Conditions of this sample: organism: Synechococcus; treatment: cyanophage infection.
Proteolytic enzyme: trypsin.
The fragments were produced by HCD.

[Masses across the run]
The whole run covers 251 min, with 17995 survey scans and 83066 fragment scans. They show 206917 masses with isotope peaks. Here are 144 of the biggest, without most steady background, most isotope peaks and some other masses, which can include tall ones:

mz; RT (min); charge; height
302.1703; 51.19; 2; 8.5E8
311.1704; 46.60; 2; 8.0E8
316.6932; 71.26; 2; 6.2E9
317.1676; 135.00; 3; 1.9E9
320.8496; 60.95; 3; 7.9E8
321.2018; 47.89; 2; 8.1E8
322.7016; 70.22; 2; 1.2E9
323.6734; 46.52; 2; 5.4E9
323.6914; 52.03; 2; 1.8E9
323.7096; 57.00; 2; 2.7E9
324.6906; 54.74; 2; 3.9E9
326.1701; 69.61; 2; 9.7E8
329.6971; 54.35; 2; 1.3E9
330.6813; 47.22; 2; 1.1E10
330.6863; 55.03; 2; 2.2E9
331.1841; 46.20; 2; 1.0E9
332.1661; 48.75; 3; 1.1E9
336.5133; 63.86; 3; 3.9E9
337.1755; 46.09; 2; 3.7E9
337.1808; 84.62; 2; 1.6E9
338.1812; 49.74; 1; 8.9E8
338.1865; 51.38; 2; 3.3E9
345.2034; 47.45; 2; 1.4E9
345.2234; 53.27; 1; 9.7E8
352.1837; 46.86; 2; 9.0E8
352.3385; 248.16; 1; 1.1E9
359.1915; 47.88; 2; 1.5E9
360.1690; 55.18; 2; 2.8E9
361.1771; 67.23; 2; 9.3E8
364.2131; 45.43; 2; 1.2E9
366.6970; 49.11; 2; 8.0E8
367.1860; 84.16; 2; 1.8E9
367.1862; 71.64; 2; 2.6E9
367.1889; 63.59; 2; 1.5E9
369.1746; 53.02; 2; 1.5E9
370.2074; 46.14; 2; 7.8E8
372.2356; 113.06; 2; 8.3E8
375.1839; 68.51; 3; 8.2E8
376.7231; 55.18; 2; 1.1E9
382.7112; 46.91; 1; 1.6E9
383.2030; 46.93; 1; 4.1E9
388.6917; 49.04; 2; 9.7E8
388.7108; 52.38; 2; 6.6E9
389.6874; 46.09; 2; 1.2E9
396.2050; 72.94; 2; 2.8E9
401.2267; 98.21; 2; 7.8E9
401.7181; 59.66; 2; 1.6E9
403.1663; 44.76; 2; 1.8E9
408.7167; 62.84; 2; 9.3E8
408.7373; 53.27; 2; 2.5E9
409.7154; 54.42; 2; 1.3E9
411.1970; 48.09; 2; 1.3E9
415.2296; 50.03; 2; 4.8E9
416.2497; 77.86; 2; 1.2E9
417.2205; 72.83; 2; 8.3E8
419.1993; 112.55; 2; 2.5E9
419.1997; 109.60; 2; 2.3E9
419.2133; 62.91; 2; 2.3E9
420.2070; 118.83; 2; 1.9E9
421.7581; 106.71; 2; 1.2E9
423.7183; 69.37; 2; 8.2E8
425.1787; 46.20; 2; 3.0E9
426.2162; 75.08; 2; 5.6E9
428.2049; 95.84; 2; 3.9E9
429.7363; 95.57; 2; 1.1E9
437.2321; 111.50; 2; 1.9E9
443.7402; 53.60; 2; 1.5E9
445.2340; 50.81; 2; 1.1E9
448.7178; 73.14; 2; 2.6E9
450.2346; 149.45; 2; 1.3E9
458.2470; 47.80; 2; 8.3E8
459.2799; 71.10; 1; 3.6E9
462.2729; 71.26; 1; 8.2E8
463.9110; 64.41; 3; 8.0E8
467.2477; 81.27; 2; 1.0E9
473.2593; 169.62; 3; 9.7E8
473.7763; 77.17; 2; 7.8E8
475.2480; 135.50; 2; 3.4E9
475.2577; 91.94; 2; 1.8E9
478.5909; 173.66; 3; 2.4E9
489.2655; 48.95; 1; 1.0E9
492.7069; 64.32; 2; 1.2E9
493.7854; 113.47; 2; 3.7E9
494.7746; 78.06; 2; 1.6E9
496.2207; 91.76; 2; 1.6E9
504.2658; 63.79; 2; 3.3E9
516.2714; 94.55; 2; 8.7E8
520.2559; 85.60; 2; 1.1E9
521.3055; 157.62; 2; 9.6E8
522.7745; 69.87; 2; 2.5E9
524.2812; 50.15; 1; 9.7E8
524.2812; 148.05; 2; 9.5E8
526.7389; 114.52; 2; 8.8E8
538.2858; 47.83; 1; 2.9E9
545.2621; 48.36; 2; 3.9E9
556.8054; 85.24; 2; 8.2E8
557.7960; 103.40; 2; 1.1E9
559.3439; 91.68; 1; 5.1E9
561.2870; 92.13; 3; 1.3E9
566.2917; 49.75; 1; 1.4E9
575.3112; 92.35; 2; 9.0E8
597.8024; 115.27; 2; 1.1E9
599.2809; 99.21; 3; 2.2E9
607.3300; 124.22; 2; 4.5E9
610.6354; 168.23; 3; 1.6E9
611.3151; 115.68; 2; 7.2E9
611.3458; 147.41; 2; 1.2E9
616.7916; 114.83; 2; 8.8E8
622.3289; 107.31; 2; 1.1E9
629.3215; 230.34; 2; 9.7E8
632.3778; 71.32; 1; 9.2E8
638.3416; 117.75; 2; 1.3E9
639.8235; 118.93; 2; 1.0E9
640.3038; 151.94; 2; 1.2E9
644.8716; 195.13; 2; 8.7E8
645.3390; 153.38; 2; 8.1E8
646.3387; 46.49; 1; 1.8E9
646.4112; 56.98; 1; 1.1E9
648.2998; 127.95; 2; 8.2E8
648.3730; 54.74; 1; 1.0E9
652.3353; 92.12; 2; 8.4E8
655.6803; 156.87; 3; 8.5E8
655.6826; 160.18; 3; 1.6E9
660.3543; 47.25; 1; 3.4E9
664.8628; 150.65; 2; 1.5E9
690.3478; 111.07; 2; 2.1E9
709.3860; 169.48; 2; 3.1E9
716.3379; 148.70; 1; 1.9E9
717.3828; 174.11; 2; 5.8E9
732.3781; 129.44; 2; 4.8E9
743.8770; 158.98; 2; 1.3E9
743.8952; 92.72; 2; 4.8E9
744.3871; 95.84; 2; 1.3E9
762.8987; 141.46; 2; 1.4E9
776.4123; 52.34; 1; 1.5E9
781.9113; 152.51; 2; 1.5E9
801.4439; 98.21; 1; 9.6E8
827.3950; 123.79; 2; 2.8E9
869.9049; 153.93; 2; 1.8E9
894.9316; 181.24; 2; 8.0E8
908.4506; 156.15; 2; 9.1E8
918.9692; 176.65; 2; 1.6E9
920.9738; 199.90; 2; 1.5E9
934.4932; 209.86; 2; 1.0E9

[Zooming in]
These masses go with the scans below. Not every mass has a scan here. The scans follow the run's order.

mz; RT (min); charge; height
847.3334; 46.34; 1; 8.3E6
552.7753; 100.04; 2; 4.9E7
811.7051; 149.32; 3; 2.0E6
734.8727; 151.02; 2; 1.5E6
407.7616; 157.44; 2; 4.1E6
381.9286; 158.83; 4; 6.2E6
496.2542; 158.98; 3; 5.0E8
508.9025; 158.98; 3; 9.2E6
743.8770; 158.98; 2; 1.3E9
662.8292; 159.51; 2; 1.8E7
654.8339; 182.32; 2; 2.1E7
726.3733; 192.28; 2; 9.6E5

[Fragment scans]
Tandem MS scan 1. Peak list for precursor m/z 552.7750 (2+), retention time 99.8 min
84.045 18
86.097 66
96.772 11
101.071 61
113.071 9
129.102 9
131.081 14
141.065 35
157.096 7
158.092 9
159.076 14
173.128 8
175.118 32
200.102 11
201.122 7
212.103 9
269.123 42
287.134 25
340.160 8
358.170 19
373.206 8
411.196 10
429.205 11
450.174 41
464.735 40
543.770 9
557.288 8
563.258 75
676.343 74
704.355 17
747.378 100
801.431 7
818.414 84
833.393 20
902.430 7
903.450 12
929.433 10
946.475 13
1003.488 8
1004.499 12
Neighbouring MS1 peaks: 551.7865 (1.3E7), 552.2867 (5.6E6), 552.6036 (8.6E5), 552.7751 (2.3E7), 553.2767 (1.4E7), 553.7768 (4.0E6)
Candidate: GTQAALLC[Carbamidomethyl]DR, probability 99%
Labelled peaks:
84.045 18 imm(Q-NH3)
86.097 66 imm(L/I)
96.772 11 none
101.071 61 imm(Q)
113.071 9 none
129.102 9 none
131.081 14 a2
141.065 35 b2-H2O
157.096 7 none
158.092 9 y1-NH3
159.076 14 b2
173.128 8 none
175.118 32 y1
200.102 11 int(QA)
201.122 7 none
212.103 9 none
269.123 42 b3-H2O
287.134 25 b3
340.160 8 b4-H2O
358.170 19 b4
373.206 8 none
411.196 10 b5-H2O
429.205 11 b5
450.174 41 y3
464.735 40 y8-H2O 2+
543.770 9 p-H2O 2+
557.288 8 none
563.258 75 y4
676.343 74 y5
704.355 17 none
747.378 100 y6
801.431 7 none
818.414 84 y7
833.393 20 none
902.430 7 none
903.450 12 none
929.433 10 none
946.475 13 y8
1003.488 8 none
1004.499 12 none

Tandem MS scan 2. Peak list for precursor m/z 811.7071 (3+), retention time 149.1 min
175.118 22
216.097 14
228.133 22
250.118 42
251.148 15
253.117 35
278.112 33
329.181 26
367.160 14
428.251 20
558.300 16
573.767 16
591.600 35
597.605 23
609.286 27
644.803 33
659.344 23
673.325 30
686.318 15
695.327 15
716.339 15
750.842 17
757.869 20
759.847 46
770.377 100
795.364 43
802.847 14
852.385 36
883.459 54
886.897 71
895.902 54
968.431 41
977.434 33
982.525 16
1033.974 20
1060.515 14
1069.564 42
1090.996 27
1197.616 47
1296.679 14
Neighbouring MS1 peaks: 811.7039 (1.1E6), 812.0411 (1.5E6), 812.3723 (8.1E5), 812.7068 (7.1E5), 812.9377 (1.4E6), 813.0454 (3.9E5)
Candidate: HIQSNHGLSGDAATEANSYINYA, probability 99%
Labelled peaks:
175.118 22 none
216.097 14 int(QS)
228.133 22 int(IN)
250.118 42 int(NY-CO)
251.148 15 b2
253.117 35 y2
278.112 33 int(NY)
329.181 26 int(IQS)
367.160 14 y3
428.251 20 none
558.300 16 none
573.767 16 b11 2+
591.600 35 none
597.605 23 none
609.286 27 b12 2+
644.803 33 b13 2+
659.344 23 none
673.325 30 none
686.318 15 b14-H2O 2+
695.327 15 b14 2+
716.339 15 none
750.842 17 b15-H2O 2+
757.869 20 none
759.847 46 b15 2+
770.377 100 none
795.364 43 b16 2+
802.847 14 none
852.385 36 b17 2+
883.459 54 none
886.897 71 b18-H2O 2+
895.902 54 b18 2+
968.431 41 b19-H2O 2+
977.434 33 b19 2+
982.525 16 none
1033.974 20 b20 2+
1060.515 14 none
1069.564 42 none
1090.996 27 b21 2+
1197.616 47 none
1296.679 14 none

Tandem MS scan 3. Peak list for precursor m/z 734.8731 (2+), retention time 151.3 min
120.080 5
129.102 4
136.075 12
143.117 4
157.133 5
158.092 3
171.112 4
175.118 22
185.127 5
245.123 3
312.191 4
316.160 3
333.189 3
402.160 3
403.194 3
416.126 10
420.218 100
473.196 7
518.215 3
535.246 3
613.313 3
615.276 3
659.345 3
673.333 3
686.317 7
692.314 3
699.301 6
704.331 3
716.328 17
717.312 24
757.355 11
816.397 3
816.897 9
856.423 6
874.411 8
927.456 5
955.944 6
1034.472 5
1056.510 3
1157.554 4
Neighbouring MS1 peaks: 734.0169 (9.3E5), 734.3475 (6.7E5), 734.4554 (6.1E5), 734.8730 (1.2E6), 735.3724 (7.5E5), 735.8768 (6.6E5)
Candidate: TPLTEAVAAAD[Dehydrated]SQGR, probability 55% / TPLTEAVAAADS[Dehydrated]QGR, probability 30% / another sequence or form, probability 15%
Localization is not certain.
Labelled peaks, assuming the first:
120.080 5 none
129.102 4 none
136.075 12 none
143.117 4 none
157.133 5 none
158.092 3 y1-NH3
171.112 4 a2
175.118 22 y1
185.127 5 none
245.123 3 none
312.191 4 b3
316.160 3 none
333.189 3 none
402.160 3 none
403.194 3 none
416.126 10 none
420.218 100 none
473.196 7 none
518.215 3 none
535.246 3 none
613.313 3 b6
615.276 3 y6
659.345 3 none
673.333 3 none
686.317 7 y7
692.314 3 none
699.301 6 none
704.331 3 none
716.328 17 none
717.312 24 none
757.355 11 y8
816.397 3 none
816.897 9 none
856.423 6 y9
874.411 8 none
927.456 5 y10
955.944 6 none
1034.472 5 none
1056.510 3 y11
1157.554 4 y12

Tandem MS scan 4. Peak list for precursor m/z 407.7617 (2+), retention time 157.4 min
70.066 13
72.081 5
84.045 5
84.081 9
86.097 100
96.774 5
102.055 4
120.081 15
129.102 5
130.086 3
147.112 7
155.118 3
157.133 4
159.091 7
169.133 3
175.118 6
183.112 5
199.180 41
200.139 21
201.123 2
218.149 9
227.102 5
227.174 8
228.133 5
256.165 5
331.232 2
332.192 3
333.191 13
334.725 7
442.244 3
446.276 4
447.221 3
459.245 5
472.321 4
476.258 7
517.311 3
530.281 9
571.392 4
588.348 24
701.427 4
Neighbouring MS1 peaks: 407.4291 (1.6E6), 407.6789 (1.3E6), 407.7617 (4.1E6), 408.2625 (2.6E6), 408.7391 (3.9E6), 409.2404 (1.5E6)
Candidate: LIAAIWK, probability 95%
Labelled peaks:
70.066 13 none
72.081 5 none
84.045 5 none
84.081 9 imm(K-NH3)
86.097 100 imm(L/I)
96.774 5 none
102.055 4 none
120.081 15 none
129.102 5 y1-H2O
130.086 3 y1-NH3
147.112 7 y1
155.118 3 none
157.133 4 none
159.091 7 imm(W)
169.133 3 none
175.118 6 none
183.112 5 none
199.180 41 a2
200.139 21 none
201.123 2 none
218.149 9 none
227.102 5 none
227.174 8 b2
228.133 5 none
256.165 5 int(IAA)
331.232 2 none
332.192 3 none
333.191 13 y2
334.725 7 none
442.244 3 int(AAIW)
446.276 4 y3
447.221 3 none
459.245 5 none
472.321 4 none
476.258 7 none
517.311 3 y4
530.281 9 none
571.392 4 none
588.348 24 y5
701.427 4 y6

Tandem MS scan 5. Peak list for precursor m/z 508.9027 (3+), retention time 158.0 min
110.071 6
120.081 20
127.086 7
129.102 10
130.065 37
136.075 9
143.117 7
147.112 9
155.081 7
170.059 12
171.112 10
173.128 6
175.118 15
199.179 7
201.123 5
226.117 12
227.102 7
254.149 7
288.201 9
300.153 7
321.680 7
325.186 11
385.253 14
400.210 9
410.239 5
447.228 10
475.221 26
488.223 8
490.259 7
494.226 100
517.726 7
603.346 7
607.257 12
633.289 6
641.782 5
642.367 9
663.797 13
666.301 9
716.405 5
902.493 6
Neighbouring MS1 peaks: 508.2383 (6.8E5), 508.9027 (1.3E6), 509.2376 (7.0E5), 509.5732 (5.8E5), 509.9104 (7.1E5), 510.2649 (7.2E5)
Candidate: TPLTEAVAAADSQGR plus a calcium ion in place of two protons (+37.947 Da), site not determined, probability 40% / another sequence or form, probability 60%
Labelled peaks:
110.071 6 none
120.081 20 none
127.086 7 none
129.102 10 none
130.065 37 none
136.075 9 none
143.117 7 none
147.112 9 none
155.081 7 none
170.059 12 none
171.112 10 a2
173.128 6 none
175.118 15 y1
199.179 7 none
201.123 5 none
226.117 12 none
227.102 7 none
254.149 7 none
288.201 9 none
300.153 7 none
321.680 7 none
325.186 11 none
385.253 14 none
400.210 9 none
410.239 5 none
447.228 10 y4
475.221 26 y14 3+
488.223 8 none
490.259 7 none
494.226 100 none
517.726 7 none
603.346 7 none
607.257 12 y12 2+
633.289 6 y6
641.782 5 none
642.367 9 none
663.797 13 y13 2+
666.301 9 none
716.405 5 none
902.493 6 none

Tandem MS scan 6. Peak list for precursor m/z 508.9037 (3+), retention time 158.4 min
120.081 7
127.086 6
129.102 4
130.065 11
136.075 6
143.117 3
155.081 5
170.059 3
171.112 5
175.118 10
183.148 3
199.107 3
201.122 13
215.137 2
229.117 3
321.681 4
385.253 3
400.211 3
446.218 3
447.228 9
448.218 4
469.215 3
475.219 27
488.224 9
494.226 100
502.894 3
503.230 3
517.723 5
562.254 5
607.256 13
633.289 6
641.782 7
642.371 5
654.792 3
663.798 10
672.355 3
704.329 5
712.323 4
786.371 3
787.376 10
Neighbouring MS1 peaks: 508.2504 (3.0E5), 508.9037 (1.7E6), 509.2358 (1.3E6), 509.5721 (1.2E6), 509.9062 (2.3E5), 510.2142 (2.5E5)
Candidate: TPLTEAVAAADSQGR, carrying a calcium ion in place of two protons (+37.947 Da) at an undetermined site, probability 90%
Labelled peaks:
120.081 7 none
127.086 6 none
129.102 4 none
130.065 11 none
136.075 6 none
143.117 3 none
155.081 5 none
170.059 3 none
171.112 5 a2
175.118 10 y1
183.148 3 none
199.107 3 b2
201.122 13 none
215.137 2 none
229.117 3 none
321.681 4 none
385.253 3 none
400.211 3 none
446.218 3 none
447.228 9 y4
448.218 4 none
469.215 3 none
475.219 27 y14 3+
488.224 9 none
494.226 100 none
502.894 3 p-H2O 3+
503.230 3 p-NH3 3+
517.723 5 none
562.254 5 y5
607.256 13 y12 2+
633.289 6 y6
641.782 7 none
642.371 5 none
654.792 3 y13-H2O 2+
663.798 10 y13 2+
672.355 3 none
704.329 5 y7
712.323 4 y14 2+
786.371 3 none
787.376 10 none

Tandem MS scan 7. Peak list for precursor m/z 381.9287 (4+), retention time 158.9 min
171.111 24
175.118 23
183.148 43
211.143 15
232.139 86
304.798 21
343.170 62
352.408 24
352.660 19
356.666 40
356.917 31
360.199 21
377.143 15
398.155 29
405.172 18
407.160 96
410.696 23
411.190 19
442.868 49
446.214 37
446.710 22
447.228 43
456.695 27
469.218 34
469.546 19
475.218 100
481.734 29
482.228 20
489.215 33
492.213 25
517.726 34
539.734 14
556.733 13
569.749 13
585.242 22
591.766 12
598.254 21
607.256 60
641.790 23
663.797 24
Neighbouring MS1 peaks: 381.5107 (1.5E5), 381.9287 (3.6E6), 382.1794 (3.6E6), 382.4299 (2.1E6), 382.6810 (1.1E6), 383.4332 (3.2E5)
Same neutral mass as scan 6, at another charge and at about the same time. A modification may sit on another residue here, which would move the fragments between the two sites. Shared peaks include scan 6's y1, y4, y12 2+ and y13 2+.
Candidate: TPLTEAVAAADSQGR plus a calcium ion in place of two protons (+37.947 Da), site not determined, probability 90%
Labelled peaks:
171.111 24 a2
175.118 23 y1
183.148 43 int(PL-CO)
211.143 15 int(PL)
232.139 86 y2
304.798 21 none
343.170 62 y3-NH3
352.408 24 none
352.660 19 none
356.666 40 y14 4+
356.917 31 y14 4+ isotope
360.199 21 y3
377.143 15 none
398.155 29 y8-H2O 2+
405.172 18 none
407.160 96 y8 2+
410.696 23 none
411.190 19 none
442.868 49 none
446.214 37 none
446.710 22 none
447.228 43 y4
456.695 27 y9 2+
469.218 34 none
469.546 19 none
475.218 100 none
481.734 29 none
482.228 20 none
489.215 33 none
492.213 25 y10 2+
517.726 34 none
539.734 14 none
556.733 13 y11 2+
569.749 13 none
585.242 22 none
591.766 12 none
598.254 21 y12-H2O 2+
607.256 60 y12 2+
641.790 23 none
663.797 24 y13 2+

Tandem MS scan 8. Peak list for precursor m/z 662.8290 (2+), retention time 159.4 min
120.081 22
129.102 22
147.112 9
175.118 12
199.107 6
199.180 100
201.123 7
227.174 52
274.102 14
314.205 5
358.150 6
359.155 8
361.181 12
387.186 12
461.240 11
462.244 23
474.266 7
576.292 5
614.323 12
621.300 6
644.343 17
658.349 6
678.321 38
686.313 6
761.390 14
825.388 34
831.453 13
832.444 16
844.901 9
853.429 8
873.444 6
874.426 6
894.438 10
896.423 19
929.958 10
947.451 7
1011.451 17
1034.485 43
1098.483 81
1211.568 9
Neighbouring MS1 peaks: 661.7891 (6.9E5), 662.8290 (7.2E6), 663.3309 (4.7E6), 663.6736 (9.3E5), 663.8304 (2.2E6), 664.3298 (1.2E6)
Candidate: ILSDAFGM[Oxidation]IGER, probability 99%
Labelled peaks:
120.081 22 imm(F)
129.102 22 none
147.112 9 none
175.118 12 y1
199.107 6 none
199.180 100 a2
201.123 7 int(LS)
227.174 52 b2
274.102 14 int(SDA)
314.205 5 b3
358.150 6 none
359.155 8 none
361.181 12 y3
387.186 12 int(LSDA)
461.240 11 none
462.244 23 none
474.266 7 y4
576.292 5 none
614.323 12 y6-CH4SO
621.300 6 y5
644.343 17 none
658.349 6 none
678.321 38 y6
686.313 6 none
761.390 14 y7-CH4SO
825.388 34 y7
831.453 13 none
832.444 16 none
844.901 9 none
853.429 8 none
873.444 6 none
874.426 6 none
894.438 10 none
896.423 19 y8
929.958 10 none
947.451 7 y9-CH4SO
1011.451 17 y9
1034.485 43 y10-CH4SO
1098.483 81 y10
1211.568 9 y11

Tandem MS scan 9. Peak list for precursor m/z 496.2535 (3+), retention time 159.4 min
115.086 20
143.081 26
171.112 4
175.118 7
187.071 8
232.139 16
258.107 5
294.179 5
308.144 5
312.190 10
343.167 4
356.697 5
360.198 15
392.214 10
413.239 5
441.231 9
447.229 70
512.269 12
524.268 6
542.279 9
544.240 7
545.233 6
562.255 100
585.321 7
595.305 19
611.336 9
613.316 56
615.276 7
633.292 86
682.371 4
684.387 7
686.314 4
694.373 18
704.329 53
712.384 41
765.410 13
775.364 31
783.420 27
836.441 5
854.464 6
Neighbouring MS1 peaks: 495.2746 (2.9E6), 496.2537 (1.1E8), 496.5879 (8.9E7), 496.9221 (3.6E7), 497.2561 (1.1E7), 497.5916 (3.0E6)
Against scan 7, this peptide measures about 37.95 Da lighter. Shared peaks include scan 7's y1, y2, y3 and y4.
Candidate: TPLTEAVAAADSQGR, probability 95%
Labelled peaks:
115.086 20 int(AA-CO)
143.081 26 int(AA)
171.112 4 a2
175.118 7 y1
187.071 8 int(AD)
232.139 16 y2
258.107 5 int(AAD)
294.179 5 b3-H2O
308.144 5 y6-H2O 2+
312.190 10 b3
343.167 4 y3-NH3
356.697 5 none
360.198 15 y3
392.214 10 none
413.239 5 b4
441.231 9 int(PLTE)
447.229 70 y4
512.269 12 int(PLTEA)
524.268 6 b5-H2O
542.279 9 b5
544.240 7 y5-H2O
545.233 6 y5-NH3
562.255 100 y5
585.321 7 a6
595.305 19 b6-H2O
611.336 9 int(PLTEAV)
613.316 56 b6
615.276 7 y6-H2O
633.292 86 y6
682.371 4 none
684.387 7 a7
686.314 4 y7-H2O
694.373 18 b7-H2O
704.329 53 y7
712.384 41 b7
765.410 13 b8-H2O
775.364 31 y8
783.420 27 b8
836.441 5 b9-H2O
854.464 6 b9

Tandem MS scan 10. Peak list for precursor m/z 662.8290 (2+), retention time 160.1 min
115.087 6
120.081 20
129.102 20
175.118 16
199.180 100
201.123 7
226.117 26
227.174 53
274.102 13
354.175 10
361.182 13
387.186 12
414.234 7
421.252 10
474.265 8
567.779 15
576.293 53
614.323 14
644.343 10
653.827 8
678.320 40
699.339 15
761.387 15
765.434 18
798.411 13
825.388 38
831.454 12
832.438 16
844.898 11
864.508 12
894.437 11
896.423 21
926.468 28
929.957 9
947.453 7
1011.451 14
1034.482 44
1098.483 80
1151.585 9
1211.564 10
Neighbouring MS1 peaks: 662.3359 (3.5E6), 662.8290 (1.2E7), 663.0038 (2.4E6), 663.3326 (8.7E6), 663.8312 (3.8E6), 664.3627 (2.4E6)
Same precursor as scan 8. The peaks in common include scan 8's y3, y4, y6, y7, y8, y9, y10 and y11.
Candidate: ILSDAFGM[Oxidation]IGER, probability 99%
Labelled peaks:
115.087 6 none
120.081 20 imm(F)
129.102 20 none
175.118 16 y1
199.180 100 a2
201.123 7 int(LS)
226.117 26 none
227.174 53 b2
274.102 13 int(SDA)
354.175 10 none
361.182 13 y3
387.186 12 int(LSDA)
414.234 7 none
421.252 10 none
474.265 8 y4
567.779 15 none
576.293 53 none
614.323 14 y6-CH4SO
644.343 10 none
653.827 8 p-H2O 2+
678.320 40 y6
699.339 15 none
761.387 15 y7-CH4SO
765.434 18 none
798.411 13 none
825.388 38 y7
831.454 12 none
832.438 16 none
844.898 11 none
864.508 12 none
894.437 11 none
896.423 21 y8
926.468 28 none
929.957 9 none
947.453 7 y9-CH4SO
1011.451 14 y9
1034.482 44 y10-CH4SO
1098.483 80 y10
1151.585 9 none
1211.564 10 y11

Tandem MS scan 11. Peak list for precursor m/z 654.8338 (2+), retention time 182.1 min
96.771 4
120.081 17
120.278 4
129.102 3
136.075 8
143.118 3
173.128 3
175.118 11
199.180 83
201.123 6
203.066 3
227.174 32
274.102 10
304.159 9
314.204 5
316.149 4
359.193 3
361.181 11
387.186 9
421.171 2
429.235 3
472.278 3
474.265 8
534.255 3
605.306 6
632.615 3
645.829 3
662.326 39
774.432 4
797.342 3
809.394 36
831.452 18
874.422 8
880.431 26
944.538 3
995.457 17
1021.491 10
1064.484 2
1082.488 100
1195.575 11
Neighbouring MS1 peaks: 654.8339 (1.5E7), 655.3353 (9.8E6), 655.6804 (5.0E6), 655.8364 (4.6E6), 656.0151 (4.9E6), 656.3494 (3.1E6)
Against scan 8, this peptide measures about 15.99 Da lighter. Recurring here: that scan's b2, b3, y1, y3 and y4. Moved by the same mass: that scan's y5 to 605.306, y6 to 662.326, y7 to 809.394, y8 to 880.431, y9 to 995.457.
Candidate: ILSDAFGMIGER, probability 99%
Labelled peaks:
96.771 4 none
120.081 17 imm(F)
120.278 4 none
129.102 3 none
136.075 8 none
143.118 3 none
173.128 3 int(LS-CO)
175.118 11 y1
199.180 83 a2
201.123 6 int(LS)
203.066 3 int(SD)
227.174 32 b2
274.102 10 int(SDA)
304.159 9 y2
314.204 5 b3
316.149 4 int(LSD)
359.193 3 none
361.181 11 y3
387.186 9 int(LSDA)
421.171 2 int(SDAF)
429.235 3 b4
472.278 3 none
474.265 8 y4
534.255 3 none
605.306 6 y5
632.615 3 none
645.829 3 p-H2O 2+
662.326 39 y6
774.432 4 none
797.342 3 none
809.394 36 y7
831.452 18 none
874.422 8 none
880.431 26 y8
944.538 3 none
995.457 17 y9
1021.491 10 none
1064.484 2 y10-H2O
1082.488 100 y10
1195.575 11 y11
Probably mixed in: KAVSADSSGAFIGGGELASLK, 3+, precursor 655.68. Ions: y8 774.432, y9 831.452, b10 874.422, y10 944.538, b11 1021.491

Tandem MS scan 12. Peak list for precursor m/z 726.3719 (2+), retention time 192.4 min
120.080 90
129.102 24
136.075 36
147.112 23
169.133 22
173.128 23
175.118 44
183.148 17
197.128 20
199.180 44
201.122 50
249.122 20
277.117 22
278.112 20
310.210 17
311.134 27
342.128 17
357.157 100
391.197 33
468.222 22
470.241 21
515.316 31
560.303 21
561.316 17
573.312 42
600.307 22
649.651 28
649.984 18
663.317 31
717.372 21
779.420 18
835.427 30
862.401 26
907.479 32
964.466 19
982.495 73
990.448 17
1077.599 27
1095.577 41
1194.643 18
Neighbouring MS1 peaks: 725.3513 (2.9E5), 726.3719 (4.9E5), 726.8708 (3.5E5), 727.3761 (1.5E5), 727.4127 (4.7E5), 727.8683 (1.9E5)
Candidate: C[Carbamidomethyl]PVIFFQGLQDK, probability 50% / C[Carbamidomethyl]PVLFFQGLQDK, probability 50%
Leucine and isoleucine cannot be told apart here.
Labelled peaks, assuming the first:
120.080 90 imm(F)
129.102 24 y1-H2O
136.075 36 none
147.112 23 y1
169.133 22 none
173.128 23 none
175.118 44 none
183.148 17 none
197.128 20 none
199.180 44 none
201.122 50 none
249.122 20 none
277.117 22 none
278.112 20 none
310.210 17 int(PVI)
311.134 27 none
342.128 17 none
357.157 100 b3
391.197 33 none
468.222 22 none
470.241 21 b4
515.316 31 none
560.303 21 y5
561.316 17 none
573.312 42 none
600.307 22 none
649.651 28 none
649.984 18 none
663.317 31 none
717.372 21 none
779.420 18 none
835.427 30 y7
862.401 26 none
907.479 32 none
964.466 19 none
982.495 73 y8
990.448 17 none
1077.599 27 none
1095.577 41 y9
1194.643 18 y10

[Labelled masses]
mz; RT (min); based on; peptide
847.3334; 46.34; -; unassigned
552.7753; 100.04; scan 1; GTQAALLC[Carbamidomethyl]DR
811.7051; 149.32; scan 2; HIQSNHGLSGDAATEANSYINYA
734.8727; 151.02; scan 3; TPLTEAVAAAD[Dehydrated]SQGR (site uncertain)
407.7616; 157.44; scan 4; LIAAIWK
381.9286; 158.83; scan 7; TPLTEAVAAADSQGR with a calcium ion in place of two protons (+37.947 Da); the site is not settled
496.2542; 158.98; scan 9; TPLTEAVAAADSQGR
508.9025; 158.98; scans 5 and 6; TPLTEAVAAADSQGR, carrying a calcium ion in place of two protons (+37.947 Da) at an undetermined site
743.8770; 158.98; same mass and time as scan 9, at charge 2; TPLTEAVAAADSQGR
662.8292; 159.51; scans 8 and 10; ILSDAFGM[Oxidation]IGER
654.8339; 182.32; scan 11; ILSDAFGMIGER
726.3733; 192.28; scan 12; C[Carbamidomethyl]PVIFFQGLQDK (I or L uncertain)